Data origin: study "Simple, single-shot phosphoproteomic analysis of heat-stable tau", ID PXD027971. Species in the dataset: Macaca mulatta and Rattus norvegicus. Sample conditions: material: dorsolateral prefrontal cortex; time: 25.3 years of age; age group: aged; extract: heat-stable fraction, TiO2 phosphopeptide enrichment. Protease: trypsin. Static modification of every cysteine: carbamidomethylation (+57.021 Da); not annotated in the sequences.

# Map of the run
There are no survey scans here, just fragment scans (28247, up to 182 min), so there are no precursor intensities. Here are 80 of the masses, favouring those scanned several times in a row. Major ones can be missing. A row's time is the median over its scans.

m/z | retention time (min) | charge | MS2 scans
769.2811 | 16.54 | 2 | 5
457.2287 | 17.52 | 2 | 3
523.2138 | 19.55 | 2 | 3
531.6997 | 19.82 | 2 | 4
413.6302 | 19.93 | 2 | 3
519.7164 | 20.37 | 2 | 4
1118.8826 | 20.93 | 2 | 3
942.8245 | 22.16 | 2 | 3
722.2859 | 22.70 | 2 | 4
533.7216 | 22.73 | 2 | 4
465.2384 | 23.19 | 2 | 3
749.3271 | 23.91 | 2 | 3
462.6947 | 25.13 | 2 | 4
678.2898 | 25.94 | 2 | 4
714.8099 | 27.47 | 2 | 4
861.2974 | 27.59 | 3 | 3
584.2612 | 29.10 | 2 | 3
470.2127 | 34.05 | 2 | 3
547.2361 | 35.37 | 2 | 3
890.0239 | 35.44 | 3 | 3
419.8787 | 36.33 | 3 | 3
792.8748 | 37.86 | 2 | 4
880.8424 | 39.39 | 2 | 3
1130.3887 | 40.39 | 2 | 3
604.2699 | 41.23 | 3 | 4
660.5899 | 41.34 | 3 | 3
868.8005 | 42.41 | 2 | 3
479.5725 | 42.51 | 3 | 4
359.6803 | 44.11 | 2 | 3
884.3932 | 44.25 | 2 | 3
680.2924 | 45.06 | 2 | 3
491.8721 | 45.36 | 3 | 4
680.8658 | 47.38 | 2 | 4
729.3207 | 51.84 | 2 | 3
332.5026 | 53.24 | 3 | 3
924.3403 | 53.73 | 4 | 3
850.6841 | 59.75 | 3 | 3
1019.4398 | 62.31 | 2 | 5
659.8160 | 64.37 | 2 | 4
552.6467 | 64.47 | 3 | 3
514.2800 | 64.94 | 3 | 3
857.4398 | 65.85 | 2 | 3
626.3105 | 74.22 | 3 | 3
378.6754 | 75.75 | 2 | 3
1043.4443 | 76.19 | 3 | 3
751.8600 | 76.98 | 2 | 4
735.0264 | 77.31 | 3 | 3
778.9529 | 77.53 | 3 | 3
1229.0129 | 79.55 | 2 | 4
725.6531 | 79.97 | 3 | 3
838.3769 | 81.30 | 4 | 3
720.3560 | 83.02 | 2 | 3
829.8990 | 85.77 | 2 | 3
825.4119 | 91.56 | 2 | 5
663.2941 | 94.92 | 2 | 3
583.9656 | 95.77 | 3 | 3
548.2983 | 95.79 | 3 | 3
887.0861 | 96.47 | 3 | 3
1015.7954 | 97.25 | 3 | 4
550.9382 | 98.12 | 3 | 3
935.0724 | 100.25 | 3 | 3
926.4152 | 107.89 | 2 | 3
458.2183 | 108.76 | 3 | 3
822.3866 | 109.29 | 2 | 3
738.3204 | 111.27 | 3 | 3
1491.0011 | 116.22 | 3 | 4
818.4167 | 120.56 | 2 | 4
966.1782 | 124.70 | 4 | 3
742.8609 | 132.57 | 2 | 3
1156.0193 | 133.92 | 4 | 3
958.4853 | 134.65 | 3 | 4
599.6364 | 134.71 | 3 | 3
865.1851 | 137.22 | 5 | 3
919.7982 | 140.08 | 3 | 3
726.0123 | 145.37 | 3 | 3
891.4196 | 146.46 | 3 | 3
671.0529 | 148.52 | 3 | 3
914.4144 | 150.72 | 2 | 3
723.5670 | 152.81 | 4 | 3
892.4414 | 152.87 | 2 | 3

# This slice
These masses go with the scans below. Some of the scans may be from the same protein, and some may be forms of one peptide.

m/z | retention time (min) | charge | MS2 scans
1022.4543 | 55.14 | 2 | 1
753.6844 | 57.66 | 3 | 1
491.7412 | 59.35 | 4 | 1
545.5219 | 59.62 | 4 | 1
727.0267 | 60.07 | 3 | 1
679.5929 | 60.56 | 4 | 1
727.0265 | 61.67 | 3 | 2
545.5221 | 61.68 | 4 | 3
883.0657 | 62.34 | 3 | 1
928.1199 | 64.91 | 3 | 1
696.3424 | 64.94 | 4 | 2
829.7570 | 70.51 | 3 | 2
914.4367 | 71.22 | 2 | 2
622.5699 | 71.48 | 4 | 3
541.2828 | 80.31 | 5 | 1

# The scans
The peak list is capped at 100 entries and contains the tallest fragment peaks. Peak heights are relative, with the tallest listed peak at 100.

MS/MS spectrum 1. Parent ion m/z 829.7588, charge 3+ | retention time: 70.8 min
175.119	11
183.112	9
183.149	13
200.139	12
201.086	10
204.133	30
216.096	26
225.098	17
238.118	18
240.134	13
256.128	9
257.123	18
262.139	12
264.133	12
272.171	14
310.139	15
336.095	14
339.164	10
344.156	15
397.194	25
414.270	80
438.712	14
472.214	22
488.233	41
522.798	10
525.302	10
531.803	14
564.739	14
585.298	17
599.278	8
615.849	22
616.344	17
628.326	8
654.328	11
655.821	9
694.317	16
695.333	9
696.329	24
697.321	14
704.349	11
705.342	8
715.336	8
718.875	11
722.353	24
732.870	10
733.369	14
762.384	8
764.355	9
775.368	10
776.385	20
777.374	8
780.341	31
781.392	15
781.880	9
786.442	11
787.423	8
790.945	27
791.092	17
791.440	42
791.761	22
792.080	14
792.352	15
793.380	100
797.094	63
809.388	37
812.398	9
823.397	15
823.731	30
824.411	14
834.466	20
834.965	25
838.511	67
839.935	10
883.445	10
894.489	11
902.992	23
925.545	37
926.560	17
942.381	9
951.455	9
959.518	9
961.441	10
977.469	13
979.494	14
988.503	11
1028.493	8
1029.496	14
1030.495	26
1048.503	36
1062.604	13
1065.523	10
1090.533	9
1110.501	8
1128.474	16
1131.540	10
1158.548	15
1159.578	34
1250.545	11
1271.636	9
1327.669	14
First choice: SQQQLHSPALS[Phospho]PAHSPAKQPLGK
Assignment confidence: 0.99
Protein: Bassoon presynaptic cytomatrix protein (BSN, F7G7A7)
Fragment assignments: y2 at 204.133, y4 at 414.270, y8 at 838.511, y9 at 925.545, y10 at 1062.604, y10²⁺ at 531.803, y12²⁺ at 615.849, y16²⁺ at 839.935, y17²⁺ at 883.445, b2 at 216.096, b3 at 344.156, b4 at 472.214, b5 at 585.298, b6 at 722.353, b7 at 809.388, b9 at 977.469, y5-NH3 at 525.302, y10-H2O²⁺ at 522.798, y16-H3PO4²⁺ at 790.945, y17-H3PO4²⁺ at 834.466, y18-H3PO4²⁺ at 902.992, b6-H2O at 704.349, b7-NH3 at 792.352, b11-H3PO4 at 1159.578, b13-H3PO4 at 1327.669, b14-H3PO4²⁺ at 732.870, b15-H3PO4²⁺ at 776.385, b19-H3PO4²⁺ at 988.503, b19-H2O²⁺ at 1028.493, a7 at 781.392, precursor-H3PO4³⁺ at 797.094, AK internal at 200.139, HS internal at 225.098, SPA-H2O internal at 238.118, SPA internal at 256.128, QQ internal at 257.123, S[Phospho]PA internal at 336.095, b14-H3PO4²⁺+i at 733.369, y16-H3PO4²⁺+i at 791.440, y17-H3PO4²⁺+i at 834.965

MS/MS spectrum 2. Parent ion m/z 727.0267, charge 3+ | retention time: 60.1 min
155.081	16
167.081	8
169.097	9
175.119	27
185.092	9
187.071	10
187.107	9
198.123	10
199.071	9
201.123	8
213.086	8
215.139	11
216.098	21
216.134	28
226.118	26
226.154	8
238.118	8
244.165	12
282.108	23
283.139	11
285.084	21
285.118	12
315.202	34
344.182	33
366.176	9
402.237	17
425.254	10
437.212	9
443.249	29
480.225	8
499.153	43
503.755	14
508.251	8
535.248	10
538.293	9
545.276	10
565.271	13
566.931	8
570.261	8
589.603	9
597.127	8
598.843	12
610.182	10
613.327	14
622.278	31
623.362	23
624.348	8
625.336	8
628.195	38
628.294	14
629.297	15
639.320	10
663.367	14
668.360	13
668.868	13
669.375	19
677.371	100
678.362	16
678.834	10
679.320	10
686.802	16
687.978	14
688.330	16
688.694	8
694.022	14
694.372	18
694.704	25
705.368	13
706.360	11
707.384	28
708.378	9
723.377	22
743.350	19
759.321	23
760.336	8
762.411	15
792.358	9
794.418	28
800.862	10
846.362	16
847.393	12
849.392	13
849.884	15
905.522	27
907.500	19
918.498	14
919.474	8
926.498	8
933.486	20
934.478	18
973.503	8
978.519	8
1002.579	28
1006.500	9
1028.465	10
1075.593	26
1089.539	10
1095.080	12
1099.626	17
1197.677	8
First choice: SKSQQQLHS[Phospho]PALSPAHSPAK
Assignment confidence: 0.65
Next best: SKS[Phospho]QQQLHSPALSPAHSPAK, probability 0.20
The peaks do not settle the modification site.
Protein: Bassoon presynaptic cytomatrix protein (BSN, F7G7A7)
Fragment assignments, assuming the first: y3 at 315.202, y4 at 402.237, y7 at 707.384, y8 at 794.418, y9 at 907.500, y10 at 978.519, y11 at 1075.593, y11²⁺ at 538.293, b2 at 216.134, y2-NH3 at 201.123, y18-H3PO4²⁺ at 933.486, b2-H2O at 198.123, b8-H2O at 919.474, b9-H3PO4 at 1006.500, b9-H3PO4²⁺ at 503.755, precursor-H3PO4³⁺ at 694.372, precursor-H3PO4³⁺+i at 694.704

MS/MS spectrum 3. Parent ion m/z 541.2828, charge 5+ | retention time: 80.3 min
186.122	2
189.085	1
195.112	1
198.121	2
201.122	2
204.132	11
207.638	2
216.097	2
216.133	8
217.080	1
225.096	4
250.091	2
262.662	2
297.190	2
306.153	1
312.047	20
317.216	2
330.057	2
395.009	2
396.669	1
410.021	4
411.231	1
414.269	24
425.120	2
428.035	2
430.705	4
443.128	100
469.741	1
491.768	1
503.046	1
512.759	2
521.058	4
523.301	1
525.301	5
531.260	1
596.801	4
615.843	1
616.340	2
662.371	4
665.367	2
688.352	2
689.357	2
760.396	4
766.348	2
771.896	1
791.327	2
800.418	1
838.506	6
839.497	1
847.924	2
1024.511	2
Compared with scan 1, the neutral mass is about 215.12 Da heavier. Recurring here: that scan's y2, y4, y8 and y12²⁺. Moved by the same mass: scan 1's b5 to 800.418 (b7 here), b7 to 1024.511 (b9 here).
First choice: SKSQQQLHSPALS[Phospho]PAHSPAKQPLGK
Assignment confidence: 0.85
Next best: SKSQQQLHSPALSPAHS[Phospho]PAKQPLGK, probability 0.05
The peaks do not settle the modification site.
Protein: Bassoon presynaptic cytomatrix protein (BSN, F7G7A7)
Fragment assignments, assuming the first: y2 at 204.132, y3 at 317.216, y4 at 414.269, y4²⁺ at 207.638, y8 at 838.506, y12²⁺ at 615.843, b2 at 216.133, b7 at 800.418, b9 at 1024.511, b9²⁺ at 512.759, b11²⁺ at 596.801, y2-H2O at 186.122, y5-NH3 at 525.301, b2-H2O at 198.121, b15-H3PO4²⁺ at 771.896, PAK internal at 297.190, PAH internal at 306.153, y12²⁺+i at 616.340

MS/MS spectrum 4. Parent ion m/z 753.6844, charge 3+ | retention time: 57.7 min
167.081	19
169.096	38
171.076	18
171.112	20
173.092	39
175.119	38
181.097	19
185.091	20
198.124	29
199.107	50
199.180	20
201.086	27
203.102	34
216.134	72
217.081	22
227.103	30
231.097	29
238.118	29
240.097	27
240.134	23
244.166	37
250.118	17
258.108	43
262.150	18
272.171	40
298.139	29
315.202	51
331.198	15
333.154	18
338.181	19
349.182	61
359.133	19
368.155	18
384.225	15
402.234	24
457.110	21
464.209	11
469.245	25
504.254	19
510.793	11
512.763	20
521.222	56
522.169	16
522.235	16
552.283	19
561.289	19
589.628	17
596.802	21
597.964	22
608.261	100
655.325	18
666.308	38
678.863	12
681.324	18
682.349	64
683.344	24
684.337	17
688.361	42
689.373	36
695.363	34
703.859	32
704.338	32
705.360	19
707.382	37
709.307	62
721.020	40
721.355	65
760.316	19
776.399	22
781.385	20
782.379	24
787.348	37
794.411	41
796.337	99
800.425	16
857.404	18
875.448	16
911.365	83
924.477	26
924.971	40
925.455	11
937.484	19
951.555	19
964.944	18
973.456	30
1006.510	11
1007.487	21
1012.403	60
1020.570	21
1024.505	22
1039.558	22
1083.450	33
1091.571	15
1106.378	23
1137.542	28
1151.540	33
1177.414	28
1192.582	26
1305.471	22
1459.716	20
Against scan 3, this peptide measures about 443.35 Da lighter. Shared peaks include scan 3's b2, b7, b9²⁺ and b11²⁺.
First choice: SKSQQQLHSPALS[Phospho]PAHS[Phospho]PAK
Assignment confidence: 0.90
Protein: Bassoon presynaptic cytomatrix protein (BSN, F7G7A7)
Fragment assignments: y3 at 315.202, y7 at 787.348, b2 at 216.134, b7 at 800.425, b8 at 937.484, b8²⁺ at 469.245, b9²⁺ at 512.763, b10²⁺ at 561.289, b11²⁺ at 596.802, y4-H3PO4 at 384.225, y7-H3PO4 at 689.373, y11-H3PO4 at 1137.542, y13-H3PO4²⁺ at 681.324, b2-H2O at 198.124, b2-NH3 at 199.107, b9-H2O at 1006.510, b9-NH3 at 1007.487, b10-H2O²⁺ at 552.283, precursor-H3PO4³⁺ at 721.020, LHS internal at 338.181, precursor-H3PO4³⁺+i at 721.355

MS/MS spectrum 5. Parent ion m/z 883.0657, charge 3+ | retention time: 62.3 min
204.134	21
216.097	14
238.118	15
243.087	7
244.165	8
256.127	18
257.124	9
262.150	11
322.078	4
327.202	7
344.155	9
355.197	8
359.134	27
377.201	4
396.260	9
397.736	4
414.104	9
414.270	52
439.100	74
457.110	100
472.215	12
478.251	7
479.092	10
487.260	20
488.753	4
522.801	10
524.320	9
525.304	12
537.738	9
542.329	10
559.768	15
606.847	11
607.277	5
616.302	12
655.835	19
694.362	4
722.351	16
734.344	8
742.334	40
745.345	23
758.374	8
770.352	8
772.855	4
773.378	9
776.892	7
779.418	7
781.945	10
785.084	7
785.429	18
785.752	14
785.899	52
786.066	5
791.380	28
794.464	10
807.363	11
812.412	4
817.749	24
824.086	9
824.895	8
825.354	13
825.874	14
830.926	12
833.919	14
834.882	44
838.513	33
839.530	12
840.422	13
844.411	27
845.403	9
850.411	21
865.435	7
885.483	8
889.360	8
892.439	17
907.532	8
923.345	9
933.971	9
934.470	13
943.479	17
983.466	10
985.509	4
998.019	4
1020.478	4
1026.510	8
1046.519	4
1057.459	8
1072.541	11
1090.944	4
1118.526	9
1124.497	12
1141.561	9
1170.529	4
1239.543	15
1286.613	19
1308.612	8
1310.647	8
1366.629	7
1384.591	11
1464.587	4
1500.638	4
Against scan 1, this peptide measures about 159.92 Da heavier. Recurring here: scan 1's b2, b3, b4, b6, y2, y4 and y8.
First choice: SQQQLHS[Phospho]PALS[Phospho]PAHS[Phospho]PAKQPLGK
Assignment confidence: 0.99
Protein: Bassoon presynaptic cytomatrix protein (BSN, F7G7A7)
Fragment assignments: y2 at 204.134, y4 at 414.270, y5 at 542.329, y8 at 838.513, y12 at 1310.647, y12²⁺ at 655.835, b2 at 216.097, b3 at 344.155, b4 at 472.215, b6 at 722.351, b7 at 889.360, b10 at 1170.529, y4-H2O at 396.260, y5-NH3 at 525.304, y6-NH3²⁺ at 327.202, y9-H3PO4 at 907.532, y10-H3PO4²⁺ at 522.801, y12-H3PO4²⁺ at 606.847, y16-H3PO4²⁺ at 830.926, b7-H3PO4 at 791.380, b10-H3PO4 at 1072.541, b11-H3PO4 at 1239.543, b14-H3PO4²⁺ at 772.855, a6 at 694.362, precursor-H3PO4³⁺ at 850.411

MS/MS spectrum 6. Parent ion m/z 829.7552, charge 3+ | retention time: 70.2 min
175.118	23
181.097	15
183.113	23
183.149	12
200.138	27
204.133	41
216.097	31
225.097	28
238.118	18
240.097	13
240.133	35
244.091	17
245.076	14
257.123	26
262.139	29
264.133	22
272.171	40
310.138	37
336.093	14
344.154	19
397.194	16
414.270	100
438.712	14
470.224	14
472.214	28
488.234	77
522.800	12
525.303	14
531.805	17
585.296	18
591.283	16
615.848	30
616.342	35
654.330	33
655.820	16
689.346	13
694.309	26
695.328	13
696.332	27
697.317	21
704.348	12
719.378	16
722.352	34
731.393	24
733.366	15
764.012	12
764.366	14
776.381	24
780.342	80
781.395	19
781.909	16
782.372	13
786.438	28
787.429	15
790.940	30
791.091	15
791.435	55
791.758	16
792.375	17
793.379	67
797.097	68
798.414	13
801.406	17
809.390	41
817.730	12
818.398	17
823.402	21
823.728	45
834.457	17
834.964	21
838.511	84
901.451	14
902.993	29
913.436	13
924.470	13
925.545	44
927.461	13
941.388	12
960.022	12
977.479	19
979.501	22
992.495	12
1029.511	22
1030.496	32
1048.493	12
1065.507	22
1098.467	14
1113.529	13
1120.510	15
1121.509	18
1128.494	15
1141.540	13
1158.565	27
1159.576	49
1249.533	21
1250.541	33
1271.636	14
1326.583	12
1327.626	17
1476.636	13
The same precursor as scan 1. Recurring here: that scan's b7, b9, y2, y4, y8, y9, y10²⁺ and y12²⁺.
First choice: SQQQLHSPALS[Phospho]PAHSPAKQPLGK
Assignment confidence: 0.98
Protein: Bassoon presynaptic cytomatrix protein (BSN, F7G7A7)
Fragment assignments: y2 at 204.133, y4 at 414.270, y8 at 838.511, y9 at 925.545, y10²⁺ at 531.805, y12²⁺ at 615.848, b2 at 216.097, b3 at 344.154, b4 at 472.214, b5 at 585.296, b6 at 722.352, b7 at 809.390, b9 at 977.479, y5-NH3 at 525.303, y10-H2O²⁺ at 522.800, y16-H3PO4²⁺ at 790.940, y17-H3PO4²⁺ at 834.457, y18-H3PO4²⁺ at 902.993, b6-H2O at 704.348, b11-H3PO4 at 1159.576, b15-H3PO4²⁺ at 776.381, b18-H3PO4²⁺ at 924.470, a7 at 781.395, precursor-H3PO4³⁺ at 797.097, S[Phospho]PA internal at 336.093, y16-H3PO4²⁺+i at 791.435, y17-H3PO4²⁺+i at 834.964

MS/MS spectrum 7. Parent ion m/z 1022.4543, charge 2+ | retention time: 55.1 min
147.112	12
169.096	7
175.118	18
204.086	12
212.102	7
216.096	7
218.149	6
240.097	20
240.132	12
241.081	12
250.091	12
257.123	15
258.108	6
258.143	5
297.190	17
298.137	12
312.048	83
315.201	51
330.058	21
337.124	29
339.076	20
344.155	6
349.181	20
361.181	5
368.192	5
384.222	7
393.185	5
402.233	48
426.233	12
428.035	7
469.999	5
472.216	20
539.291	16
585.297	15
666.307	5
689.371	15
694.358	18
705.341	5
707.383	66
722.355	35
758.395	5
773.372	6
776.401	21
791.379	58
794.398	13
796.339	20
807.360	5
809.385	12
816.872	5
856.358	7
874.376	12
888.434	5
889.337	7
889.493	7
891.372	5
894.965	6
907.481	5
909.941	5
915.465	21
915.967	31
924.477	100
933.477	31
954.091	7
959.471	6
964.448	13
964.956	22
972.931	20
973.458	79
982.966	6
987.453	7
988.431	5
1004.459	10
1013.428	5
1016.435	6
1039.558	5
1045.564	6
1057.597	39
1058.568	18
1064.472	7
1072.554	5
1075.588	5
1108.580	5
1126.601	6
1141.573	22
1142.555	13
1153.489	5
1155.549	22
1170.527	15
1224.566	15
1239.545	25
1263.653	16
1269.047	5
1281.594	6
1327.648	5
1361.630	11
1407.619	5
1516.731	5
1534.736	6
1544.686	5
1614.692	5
Relative to scan 4, the neutral mass is about 215.14 Da lighter. Recurring here: scan 4's y3. Shifted by that mass: scan 4's b7 to 585.297 (b5 here), b8 to 722.355 (b6 here).
First choice: SQQQLHS[Phospho]PALS[Phospho]PAHSPAK
Assignment confidence: 0.99
Protein: Bassoon presynaptic cytomatrix protein (BSN, F7G7A7)
Fragment assignments: y1 at 147.112, y2 at 218.149, y3 at 315.201, y4 at 402.233, y5 at 539.291, y7 at 707.383, y8 at 874.376, y9 at 987.453, y11 at 1155.549, b2 at 216.096, b3 at 344.155, b4 at 472.216, b5 at 585.297, b6 at 722.355, b10 at 1170.527, y3-H2O at 297.190, y4-H2O at 384.222, y7-H2O at 689.371, y8-H3PO4 at 776.401, y9-H3PO4 at 889.493, y12-H3PO4 at 1224.566, y13-H3PO4 at 1361.630, b7-H3PO4 at 791.379, b8-H3PO4 at 888.434, b9-H3PO4 at 959.471, b10-H3PO4 at 1072.554, b10-NH3 at 1153.489, b11-H3PO4 at 1239.545, b14-H3PO4 at 1544.686, a6 at 694.358, precursor-H3PO4²⁺ at 973.458, PA internal at 169.096, QQ internal at 257.123, PAHS internal at 393.185

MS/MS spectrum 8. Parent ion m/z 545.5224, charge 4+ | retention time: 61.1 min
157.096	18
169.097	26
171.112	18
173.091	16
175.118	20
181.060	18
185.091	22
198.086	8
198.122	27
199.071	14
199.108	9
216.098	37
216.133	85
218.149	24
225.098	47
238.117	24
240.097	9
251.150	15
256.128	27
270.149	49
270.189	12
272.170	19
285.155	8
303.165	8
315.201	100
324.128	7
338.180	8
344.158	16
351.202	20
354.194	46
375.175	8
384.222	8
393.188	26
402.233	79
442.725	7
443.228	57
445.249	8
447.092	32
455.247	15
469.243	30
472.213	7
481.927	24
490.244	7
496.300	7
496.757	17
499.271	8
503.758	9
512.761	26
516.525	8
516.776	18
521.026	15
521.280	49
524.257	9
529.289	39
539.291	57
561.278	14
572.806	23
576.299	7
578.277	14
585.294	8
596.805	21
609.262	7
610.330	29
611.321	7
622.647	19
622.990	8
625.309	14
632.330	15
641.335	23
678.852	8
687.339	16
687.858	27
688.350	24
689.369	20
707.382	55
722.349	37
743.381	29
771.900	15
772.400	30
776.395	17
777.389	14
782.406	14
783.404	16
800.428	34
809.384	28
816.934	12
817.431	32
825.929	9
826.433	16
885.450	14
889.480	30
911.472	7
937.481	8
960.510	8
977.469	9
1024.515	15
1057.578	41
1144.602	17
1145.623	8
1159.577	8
Relative to scan 4, this peptide measures about 79.97 Da lighter. Recurring here: scan 4's b2, b7, b8, b8²⁺, b9²⁺, b11²⁺ and y3. Shifted by that mass: scan 4's y7 to 707.382.
First choice: SKSQQQLHSPALS[Phospho]PAHSPAK
Assignment confidence: 0.99
Protein: Bassoon presynaptic cytomatrix protein (BSN, F7G7A7)
Fragment assignments: y2 at 218.149, y3 at 315.201, y4 at 402.233, y5 at 539.291, y5²⁺ at 270.149, y6 at 610.330, y7 at 707.382, y7²⁺ at 354.194, y11²⁺ at 578.277, b2 at 216.133, b3 at 303.165, b6 at 687.339, b7 at 800.428, b8 at 937.481, b8²⁺ at 469.243, b9 at 1024.515, b9²⁺ at 512.761, b11²⁺ at 596.805, y4-H2O at 384.222, y5-H2O at 521.280, y7-H2O at 689.369, y8-H3PO4 at 776.395, y9-H3PO4 at 889.480, y9-H3PO4²⁺ at 445.249, y11-H3PO4 at 1057.578, y11-H3PO4²⁺ at 529.289, y12-H3PO4 at 1144.602, y12-H3PO4²⁺ at 572.806, y13-H3PO4²⁺ at 641.335, y16-H3PO4²⁺ at 825.929, b2-H2O at 198.122, b2-NH3 at 199.108, b3-H2O at 285.155, b7-H2O at 782.406, b9-H2O²⁺ at 503.758, b13-H3PO4²⁺ at 687.858, b15-H3PO4²⁺ at 771.900, precursor-H3PO4⁴⁺ at 521.026, SP-CO internal at 157.096, PA internal at 169.097, SP internal at 185.091, SQ-H2O internal at 198.086, SQ internal at 216.098, HS internal at 225.098, SPA-H2O internal at 238.117, LH internal at 251.150, SPA internal at 256.128, LHS internal at 338.180, HSPA internal at 393.188, SQQQ internal at 472.213, PAHSPA internal at 561.278, y16-H3PO4²⁺+i at 826.433

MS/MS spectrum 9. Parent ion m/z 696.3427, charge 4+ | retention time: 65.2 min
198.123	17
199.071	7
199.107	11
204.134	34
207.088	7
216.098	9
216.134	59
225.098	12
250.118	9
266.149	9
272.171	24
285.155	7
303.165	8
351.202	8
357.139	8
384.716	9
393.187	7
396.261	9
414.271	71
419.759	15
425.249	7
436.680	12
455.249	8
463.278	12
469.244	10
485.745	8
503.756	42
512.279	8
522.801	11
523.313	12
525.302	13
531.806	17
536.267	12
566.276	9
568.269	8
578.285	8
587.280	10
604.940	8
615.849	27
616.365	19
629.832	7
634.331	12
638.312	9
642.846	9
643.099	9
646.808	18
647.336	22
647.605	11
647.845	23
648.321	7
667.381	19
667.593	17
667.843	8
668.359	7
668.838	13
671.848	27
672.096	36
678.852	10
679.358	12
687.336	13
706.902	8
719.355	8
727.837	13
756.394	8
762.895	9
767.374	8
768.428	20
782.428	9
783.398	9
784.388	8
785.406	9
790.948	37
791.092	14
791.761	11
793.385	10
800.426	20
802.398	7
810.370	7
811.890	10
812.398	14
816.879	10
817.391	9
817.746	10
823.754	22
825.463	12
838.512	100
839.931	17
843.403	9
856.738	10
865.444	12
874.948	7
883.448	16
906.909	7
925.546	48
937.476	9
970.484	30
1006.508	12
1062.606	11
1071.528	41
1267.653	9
Against scan 3, the neutral mass is about 79.96 Da heavier. The peaks in common include scan 3's b2, b7, y2, y4, y8 and y12²⁺.
First choice: SKSQQQLHS[Phospho]PALS[Phospho]PAHSPAKQPLGK
Assignment confidence: 0.99
Protein: Bassoon presynaptic cytomatrix protein (BSN, F7G7A7)
Fragment assignments: y2 at 204.134, y4 at 414.271, y8 at 838.512, y8²⁺ at 419.759, y9 at 925.546, y9²⁺ at 463.278, y10 at 1062.606, y10²⁺ at 531.806, y12²⁺ at 615.849, y16²⁺ at 839.931, b2 at 216.134, b3 at 303.165, b6 at 687.336, b7 at 800.426, b8 at 937.476, b8²⁺ at 469.244, y4-H2O at 396.261, y5-NH3 at 525.302, y10-H2O²⁺ at 522.801, y14-H3PO4²⁺ at 706.902, y16-H3PO4²⁺ at 790.948, b2-H2O at 198.123, b2-NH3 at 199.107, b3-H2O at 285.155, b7-NH3 at 783.398, b9-H3PO4 at 1006.508, b9-H3PO4²⁺ at 503.756, b13-H3PO4²⁺ at 727.837, b15-H3PO4²⁺ at 811.890, precursor-H3PO4⁴⁺ at 671.848, HS-H2O internal at 207.088, SQ internal at 216.098, HS internal at 225.098, PAHS internal at 393.187, PAKQ internal at 425.249, precursor-H3PO4⁴⁺+i at 672.096, b15-H3PO4²⁺+i at 812.398

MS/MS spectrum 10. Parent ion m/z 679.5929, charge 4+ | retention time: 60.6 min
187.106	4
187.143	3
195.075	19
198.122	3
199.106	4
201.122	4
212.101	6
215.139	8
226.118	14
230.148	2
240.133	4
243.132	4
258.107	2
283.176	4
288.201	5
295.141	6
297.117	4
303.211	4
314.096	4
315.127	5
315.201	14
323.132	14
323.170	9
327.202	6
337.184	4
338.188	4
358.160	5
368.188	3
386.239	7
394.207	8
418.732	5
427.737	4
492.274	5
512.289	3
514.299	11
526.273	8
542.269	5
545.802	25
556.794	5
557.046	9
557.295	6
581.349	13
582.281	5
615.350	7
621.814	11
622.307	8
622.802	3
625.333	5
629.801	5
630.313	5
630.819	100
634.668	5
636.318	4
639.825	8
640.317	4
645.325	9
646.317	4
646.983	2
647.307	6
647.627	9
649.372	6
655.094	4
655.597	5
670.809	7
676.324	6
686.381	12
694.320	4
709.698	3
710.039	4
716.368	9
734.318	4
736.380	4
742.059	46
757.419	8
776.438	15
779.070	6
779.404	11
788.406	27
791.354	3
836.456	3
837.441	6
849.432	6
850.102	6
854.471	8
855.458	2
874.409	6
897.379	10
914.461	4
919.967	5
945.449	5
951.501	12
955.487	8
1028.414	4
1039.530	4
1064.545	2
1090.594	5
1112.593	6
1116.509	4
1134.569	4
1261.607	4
First choice: VS[Phospho]PQPPQPTKPSTAEPRPPAGEAPAK
Assignment confidence: 0.90
Protein: Bassoon presynaptic cytomatrix protein (BSN, F7G7A7)
Fragment assignments: y3 at 315.201, y4 at 386.239, y9 at 837.441, y11 at 1090.594, y11²⁺ at 545.802, y16²⁺ at 788.406, y19²⁺ at 951.501, y19³⁺ at 634.668, y21³⁺ at 709.698, y22²⁺ at 1112.593, y22³⁺ at 742.059, y2-NH3 at 201.122, y7-H2O at 625.333, y16-H2O²⁺ at 779.404, b4-H3PO4 at 394.207, b7-H3PO4 at 716.368, b9-H3PO4 at 914.461, precursor-H3PO4⁴⁺ at 655.094, PAG internal at 226.118, APA internal at 240.133, AGE internal at 258.107, PQP internal at 323.170, PTK internal at 327.202

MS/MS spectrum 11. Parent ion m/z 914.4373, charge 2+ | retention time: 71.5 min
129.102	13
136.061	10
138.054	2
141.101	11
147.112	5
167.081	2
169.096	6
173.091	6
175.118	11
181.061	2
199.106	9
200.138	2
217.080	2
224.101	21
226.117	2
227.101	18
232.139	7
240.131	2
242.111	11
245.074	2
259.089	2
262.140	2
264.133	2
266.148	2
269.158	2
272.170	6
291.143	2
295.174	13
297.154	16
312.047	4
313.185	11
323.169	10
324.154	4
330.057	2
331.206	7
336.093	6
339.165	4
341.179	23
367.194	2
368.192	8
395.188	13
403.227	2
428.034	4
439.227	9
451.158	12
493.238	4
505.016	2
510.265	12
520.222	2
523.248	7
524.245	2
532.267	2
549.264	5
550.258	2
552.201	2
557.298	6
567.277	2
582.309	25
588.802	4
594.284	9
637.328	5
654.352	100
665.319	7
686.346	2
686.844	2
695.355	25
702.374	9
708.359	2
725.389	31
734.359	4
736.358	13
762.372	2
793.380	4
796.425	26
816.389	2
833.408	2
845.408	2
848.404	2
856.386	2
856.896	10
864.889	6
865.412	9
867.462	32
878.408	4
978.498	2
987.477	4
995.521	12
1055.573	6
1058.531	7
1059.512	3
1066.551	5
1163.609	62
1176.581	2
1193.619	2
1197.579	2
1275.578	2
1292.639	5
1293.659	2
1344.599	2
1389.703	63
First choice: ATS[Phospho]VPEPAQAAAPPEVGR
Assignment confidence: 0.95
Protein: Bassoon presynaptic cytomatrix protein (BSN, F7G7A7)
Fragment assignments: y1 at 175.118, y2 at 232.139, y3 at 331.206, y5 at 557.298, y6 at 654.352, y7 at 725.389, y8 at 796.425, y9 at 867.462, y10 at 995.521, y11 at 1066.551, y12 at 1163.609, y12²⁺ at 582.309, y13 at 1292.639, y14 at 1389.703, y14²⁺ at 695.355, b2 at 173.091, y6-NH3 at 637.328, y7-NH3 at 708.359, y10-NH3 at 978.498, y14-H2O²⁺ at 686.346, y14-NH3²⁺ at 686.844, b3-H3PO4 at 242.111, b4-H3PO4 at 341.179, b6-H3PO4 at 567.277, PA-CO internal at 141.101, PA internal at 169.096, PE-CO internal at 199.106, PE internal at 227.101, AAP internal at 240.131, APP internal at 266.148, PAQ internal at 297.154, PEP internal at 324.154, PAQA internal at 368.192, PEPA internal at 395.188, PAQAA internal at 439.227, PAQAAA internal at 510.265, PEPAQ internal at 523.248, PEPAQA internal at 594.284

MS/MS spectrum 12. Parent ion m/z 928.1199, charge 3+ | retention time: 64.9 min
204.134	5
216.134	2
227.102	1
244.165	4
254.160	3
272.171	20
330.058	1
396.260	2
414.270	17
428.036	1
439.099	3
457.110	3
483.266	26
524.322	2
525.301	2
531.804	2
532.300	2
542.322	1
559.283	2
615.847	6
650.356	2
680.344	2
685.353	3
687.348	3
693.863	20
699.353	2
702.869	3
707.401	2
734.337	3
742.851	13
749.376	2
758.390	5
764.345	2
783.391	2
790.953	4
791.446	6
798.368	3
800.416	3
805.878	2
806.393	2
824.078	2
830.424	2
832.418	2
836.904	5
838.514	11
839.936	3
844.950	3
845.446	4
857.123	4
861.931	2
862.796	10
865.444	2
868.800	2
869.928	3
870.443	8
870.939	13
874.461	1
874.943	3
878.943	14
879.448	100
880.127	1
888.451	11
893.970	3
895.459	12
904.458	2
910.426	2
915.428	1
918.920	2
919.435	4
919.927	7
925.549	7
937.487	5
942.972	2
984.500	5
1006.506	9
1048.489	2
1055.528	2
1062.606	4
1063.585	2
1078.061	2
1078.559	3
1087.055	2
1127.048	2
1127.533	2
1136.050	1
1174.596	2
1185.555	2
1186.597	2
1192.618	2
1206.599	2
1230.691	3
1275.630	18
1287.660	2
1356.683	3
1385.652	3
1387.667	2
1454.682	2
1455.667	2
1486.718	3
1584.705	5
The same neutral mass as scan 9, at another charge and at about the same time. The peaks in common include that scan's y2, y4, y8, y9, y10, y10²⁺, y12²⁺ and y16²⁺.
First choice: SKSQQQLHS[Phospho]PALS[Phospho]PAHSPAKQPLGK
Assignment confidence: 0.99
Protein: Bassoon presynaptic cytomatrix protein (BSN, F7G7A7)
Fragment assignments: y2 at 204.134, y4 at 414.270, y5 at 542.322, y8 at 838.514, y9 at 925.549, y10 at 1062.606, y10²⁺ at 531.804, y12 at 1230.691, y12²⁺ at 615.847, y13²⁺ at 699.353, y16²⁺ at 839.936, y19²⁺ at 1048.489, b2 at 216.134, b5 at 559.283, b6 at 687.348, b7 at 800.416, b8 at 937.487, b12 at 1385.652, y4-H2O at 396.260, y5-NH3 at 525.301, y13-H3PO4²⁺ at 650.356, y16-H3PO4²⁺ at 790.953, y17-H3PO4²⁺ at 874.461, y18-H3PO4²⁺ at 942.972, b7-NH3 at 783.391, b9-H3PO4 at 1006.506, b11-H3PO4 at 1174.596, b12-H3PO4 at 1287.660, b13-H3PO4 at 1454.682, b21-H3PO4²⁺ at 1136.050, precursor-H3PO4³⁺ at 895.459

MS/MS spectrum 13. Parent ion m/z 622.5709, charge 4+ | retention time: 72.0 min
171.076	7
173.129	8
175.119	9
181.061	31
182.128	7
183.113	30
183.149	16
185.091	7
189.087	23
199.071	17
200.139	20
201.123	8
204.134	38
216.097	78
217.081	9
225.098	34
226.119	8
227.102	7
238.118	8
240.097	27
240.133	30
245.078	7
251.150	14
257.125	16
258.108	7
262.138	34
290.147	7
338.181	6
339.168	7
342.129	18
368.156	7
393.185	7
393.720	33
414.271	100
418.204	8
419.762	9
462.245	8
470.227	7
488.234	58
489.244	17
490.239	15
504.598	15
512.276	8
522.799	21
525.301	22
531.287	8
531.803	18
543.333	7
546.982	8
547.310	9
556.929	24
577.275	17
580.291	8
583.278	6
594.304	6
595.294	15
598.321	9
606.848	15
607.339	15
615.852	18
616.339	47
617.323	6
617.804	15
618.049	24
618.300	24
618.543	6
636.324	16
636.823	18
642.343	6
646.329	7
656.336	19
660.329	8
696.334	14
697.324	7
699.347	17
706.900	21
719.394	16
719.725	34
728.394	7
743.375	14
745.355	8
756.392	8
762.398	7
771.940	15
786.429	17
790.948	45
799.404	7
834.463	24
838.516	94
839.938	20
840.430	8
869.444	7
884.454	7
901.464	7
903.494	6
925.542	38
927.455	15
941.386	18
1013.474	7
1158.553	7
Same neutral mass as scan 1, in a different charge state. The peaks in common include scan 1's b2, y2, y4, y8, y9, y10²⁺, y12²⁺ and y16²⁺.
First choice: SQQQLHSPALS[Phospho]PAHSPAKQPLGK
Assignment confidence: 0.95
Protein: Bassoon presynaptic cytomatrix protein (BSN, F7G7A7)
Fragment assignments: y2 at 204.134, y4 at 414.271, y8 at 838.516, y8²⁺ at 419.762, y9 at 925.542, y10²⁺ at 531.803, y12²⁺ at 615.852, y13²⁺ at 699.347, y16²⁺ at 839.938, b2 at 216.097, b9²⁺ at 489.244, y5-NH3 at 525.301, y10-H2O²⁺ at 522.799, y12-H2O²⁺ at 606.848, y12-NH3²⁺ at 607.339, y14-H3PO4²⁺ at 706.900, y16-H3PO4²⁺ at 790.948, y17-H3PO4²⁺ at 834.463, b2-NH3 at 199.071, b11-H3PO4²⁺ at 580.291, LHS internal at 338.181, HSPA internal at 393.185, PAHSP internal at 490.239

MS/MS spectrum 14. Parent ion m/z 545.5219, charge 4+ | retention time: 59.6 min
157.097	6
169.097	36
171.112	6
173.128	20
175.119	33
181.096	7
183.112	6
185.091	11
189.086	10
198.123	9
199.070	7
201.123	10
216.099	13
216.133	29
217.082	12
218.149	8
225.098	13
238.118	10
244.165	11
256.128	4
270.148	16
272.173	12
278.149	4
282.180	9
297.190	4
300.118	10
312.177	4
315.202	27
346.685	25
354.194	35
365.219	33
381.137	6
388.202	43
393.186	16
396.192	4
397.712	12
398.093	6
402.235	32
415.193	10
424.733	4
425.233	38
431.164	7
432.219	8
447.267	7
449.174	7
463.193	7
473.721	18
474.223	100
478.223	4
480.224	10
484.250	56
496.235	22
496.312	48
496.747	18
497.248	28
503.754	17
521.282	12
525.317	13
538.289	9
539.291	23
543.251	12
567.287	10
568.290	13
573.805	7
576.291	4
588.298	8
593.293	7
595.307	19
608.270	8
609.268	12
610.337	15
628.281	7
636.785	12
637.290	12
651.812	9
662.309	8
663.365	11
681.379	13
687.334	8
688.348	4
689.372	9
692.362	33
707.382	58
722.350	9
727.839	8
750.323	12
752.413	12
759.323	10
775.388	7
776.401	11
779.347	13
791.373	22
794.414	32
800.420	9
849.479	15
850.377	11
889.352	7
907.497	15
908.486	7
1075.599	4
The same precursor as scan 8, but 2 min earlier. A modification may sit on another residue here, which would move the fragments between the two sites. The peaks in common include that scan's y2, y3, y4, y5, y5²⁺, y6, y7 and y7²⁺.
First choice: SKSQQQLHS[Phospho]PALSPAHSPAK
Assignment confidence: 0.95
Protein: Bassoon presynaptic cytomatrix protein (BSN, F7G7A7)
Fragment assignments: y2 at 218.149, y3 at 315.202, y4 at 402.235, y5 at 539.291, y5²⁺ at 270.148, y6 at 610.337, y7 at 707.382, y7²⁺ at 354.194, y8 at 794.414, y8²⁺ at 397.712, y9 at 907.497, y11 at 1075.599, y11²⁺ at 538.289, b2 at 216.133, b6 at 687.334, b7 at 800.420, b11²⁺ at 636.785, b16³⁺ at 593.293, y2-NH3 at 201.123, y3-H2O at 297.190, y5-H2O at 521.282, y7-H2O at 689.372, y8-H2O at 776.401, b2-H2O at 198.123, b9-H3PO4²⁺ at 503.754, b11-NH3²⁺ at 628.281, b13-H2O²⁺ at 727.839, SPA-H2O internal at 238.118, SPA internal at 256.128, PAL internal at 282.180, SPAH internal at 393.186, b11²⁺+i at 637.290

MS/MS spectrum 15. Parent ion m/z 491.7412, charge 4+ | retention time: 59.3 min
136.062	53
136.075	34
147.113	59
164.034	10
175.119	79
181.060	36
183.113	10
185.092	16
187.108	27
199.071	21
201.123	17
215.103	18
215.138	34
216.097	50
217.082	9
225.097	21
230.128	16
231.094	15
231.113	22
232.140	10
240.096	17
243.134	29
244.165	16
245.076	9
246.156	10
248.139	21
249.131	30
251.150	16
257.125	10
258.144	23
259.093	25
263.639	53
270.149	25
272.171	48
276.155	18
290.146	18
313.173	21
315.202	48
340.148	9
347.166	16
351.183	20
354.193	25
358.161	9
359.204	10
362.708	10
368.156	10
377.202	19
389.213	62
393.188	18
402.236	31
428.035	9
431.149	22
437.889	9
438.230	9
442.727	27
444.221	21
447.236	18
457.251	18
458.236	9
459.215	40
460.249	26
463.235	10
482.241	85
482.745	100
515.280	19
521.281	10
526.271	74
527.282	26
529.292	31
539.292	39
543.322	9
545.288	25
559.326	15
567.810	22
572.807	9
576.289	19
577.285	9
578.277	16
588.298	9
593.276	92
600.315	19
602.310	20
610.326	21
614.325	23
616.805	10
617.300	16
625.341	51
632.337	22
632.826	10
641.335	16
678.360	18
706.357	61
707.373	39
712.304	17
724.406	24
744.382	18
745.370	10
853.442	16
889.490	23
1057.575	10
Against scan 7, this peptide measures about 79.96 Da lighter. Shared peaks include that scan's b2, y1, y3, y4, y5 and y7.
First choice: SQQQLHSPALS[Phospho]PAHSPAK
Assignment confidence: 0.98
Protein: Bassoon presynaptic cytomatrix protein (BSN, F7G7A7)
Fragment assignments: y1 at 147.113, y3 at 315.202, y4 at 402.236, y5 at 539.292, y5²⁺ at 270.149, y6 at 610.326, y7 at 707.373, y7²⁺ at 354.193, y11²⁺ at 578.277, b2 at 216.097, y2-NH3 at 201.123, y5-H2O at 521.281, y9-H3PO4 at 889.490, y11-H3PO4 at 1057.575, y11-H3PO4²⁺ at 529.292, y12-H3PO4²⁺ at 572.807, y13-H3PO4²⁺ at 641.335, b2-NH3 at 199.071

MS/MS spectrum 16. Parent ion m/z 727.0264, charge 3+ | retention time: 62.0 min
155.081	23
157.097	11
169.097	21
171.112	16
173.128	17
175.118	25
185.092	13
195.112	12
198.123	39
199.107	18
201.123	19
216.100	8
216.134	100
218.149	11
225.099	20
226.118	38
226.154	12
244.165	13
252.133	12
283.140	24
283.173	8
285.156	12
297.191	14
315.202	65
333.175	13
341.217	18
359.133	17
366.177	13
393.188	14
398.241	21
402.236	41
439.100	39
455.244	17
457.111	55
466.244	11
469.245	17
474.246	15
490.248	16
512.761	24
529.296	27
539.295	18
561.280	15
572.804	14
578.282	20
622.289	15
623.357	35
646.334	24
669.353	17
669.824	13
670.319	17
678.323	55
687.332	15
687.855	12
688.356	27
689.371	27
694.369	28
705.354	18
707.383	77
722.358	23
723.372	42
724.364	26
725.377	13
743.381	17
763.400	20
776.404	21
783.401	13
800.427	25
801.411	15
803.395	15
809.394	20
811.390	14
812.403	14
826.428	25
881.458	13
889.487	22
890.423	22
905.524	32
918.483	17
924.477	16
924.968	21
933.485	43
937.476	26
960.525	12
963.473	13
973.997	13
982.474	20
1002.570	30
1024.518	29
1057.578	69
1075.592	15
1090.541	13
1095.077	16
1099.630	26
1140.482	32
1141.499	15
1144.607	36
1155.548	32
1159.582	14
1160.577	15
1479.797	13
The same neutral mass as scan 14, in a different charge state, but 2 min later. A modification may sit on another residue here, which would move the fragments between the two sites. Recurring here: that scan's b2, b6, b7, y2, y3, y4, y5 and y7.
First choice: SKSQQQLHSPALS[Phospho]PAHSPAK
Assignment confidence: 0.99
Protein: Bassoon presynaptic cytomatrix protein (BSN, F7G7A7)
Fragment assignments: y2 at 218.149, y3 at 315.202, y4 at 402.236, y5 at 539.295, y7 at 707.383, y11 at 1155.548, y11²⁺ at 578.282, y18²⁺ at 982.474, b2 at 216.134, b6 at 687.332, b7 at 800.427, b8 at 937.476, b8²⁺ at 469.245, b9 at 1024.518, b9²⁺ at 512.761, b10²⁺ at 561.280, y2-NH3 at 201.123, y3-H2O at 297.191, y7-H2O at 689.371, y8-H3PO4 at 776.404, y9-H3PO4 at 889.487, y10-H3PO4 at 960.525, y11-H3PO4 at 1057.578, y11-H3PO4²⁺ at 529.296, y12-H3PO4 at 1144.607, y12-H3PO4²⁺ at 572.804, y18-H3PO4²⁺ at 933.485, b2-H2O at 198.123, b2-NH3 at 199.107, b3-H2O at 285.156, b6-NH3 at 670.319, b7-NH3 at 783.401, b13-H3PO4²⁺ at 687.855, precursor-H3PO4³⁺ at 694.369, SP-CO internal at 157.097, PA internal at 169.097, SP internal at 185.092, HS internal at 225.099, HSPA internal at 393.188

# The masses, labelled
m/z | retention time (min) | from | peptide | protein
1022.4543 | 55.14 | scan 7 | SQQQLHS[Phospho]PALS[Phospho]PAHSPAK | BSN
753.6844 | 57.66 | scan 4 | SKSQQQLHSPALS[Phospho]PAHS[Phospho]PAK | BSN
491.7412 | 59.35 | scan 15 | SQQQLHSPALS[Phospho]PAHSPAK | BSN
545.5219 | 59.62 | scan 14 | SKSQQQLHS[Phospho]PALSPAHSPAK | BSN
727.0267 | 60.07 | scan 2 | SKSQQQLHS[Phospho]PALSPAHSPAK (site uncertain) | BSN
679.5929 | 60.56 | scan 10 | VS[Phospho]PQPPQPTKPSTAEPRPPAGEAPAK | BSN
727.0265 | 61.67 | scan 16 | SKSQQQLHSPALS[Phospho]PAHSPAK | BSN
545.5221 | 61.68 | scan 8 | SKSQQQLHSPALS[Phospho]PAHSPAK | BSN
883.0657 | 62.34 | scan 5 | SQQQLHS[Phospho]PALS[Phospho]PAHS[Phospho]PAKQPLGK | BSN
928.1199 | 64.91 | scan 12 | SKSQQQLHS[Phospho]PALS[Phospho]PAHSPAKQPLGK | BSN
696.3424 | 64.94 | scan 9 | SKSQQQLHS[Phospho]PALS[Phospho]PAHSPAKQPLGK | BSN
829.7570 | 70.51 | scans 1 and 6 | SQQQLHSPALS[Phospho]PAHSPAKQPLGK | BSN
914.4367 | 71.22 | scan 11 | ATS[Phospho]VPEPAQAAAPPEVGR | BSN
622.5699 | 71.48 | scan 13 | SQQQLHSPALS[Phospho]PAHSPAKQPLGK | BSN
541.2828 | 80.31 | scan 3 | SKSQQQLHSPALS[Phospho]PAHSPAKQPLGK (site uncertain) | BSN

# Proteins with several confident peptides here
- Scans 1, 2, 3, 4, 5, 6, 7, 8, 9, 10, 11, 12, 13, 14, 15 and 16: 6 peptides of Bassoon presynaptic cytomatrix protein (BSN, F7G7A7). These scans cover residues 15-39 and 63-106 of its 3722 residues.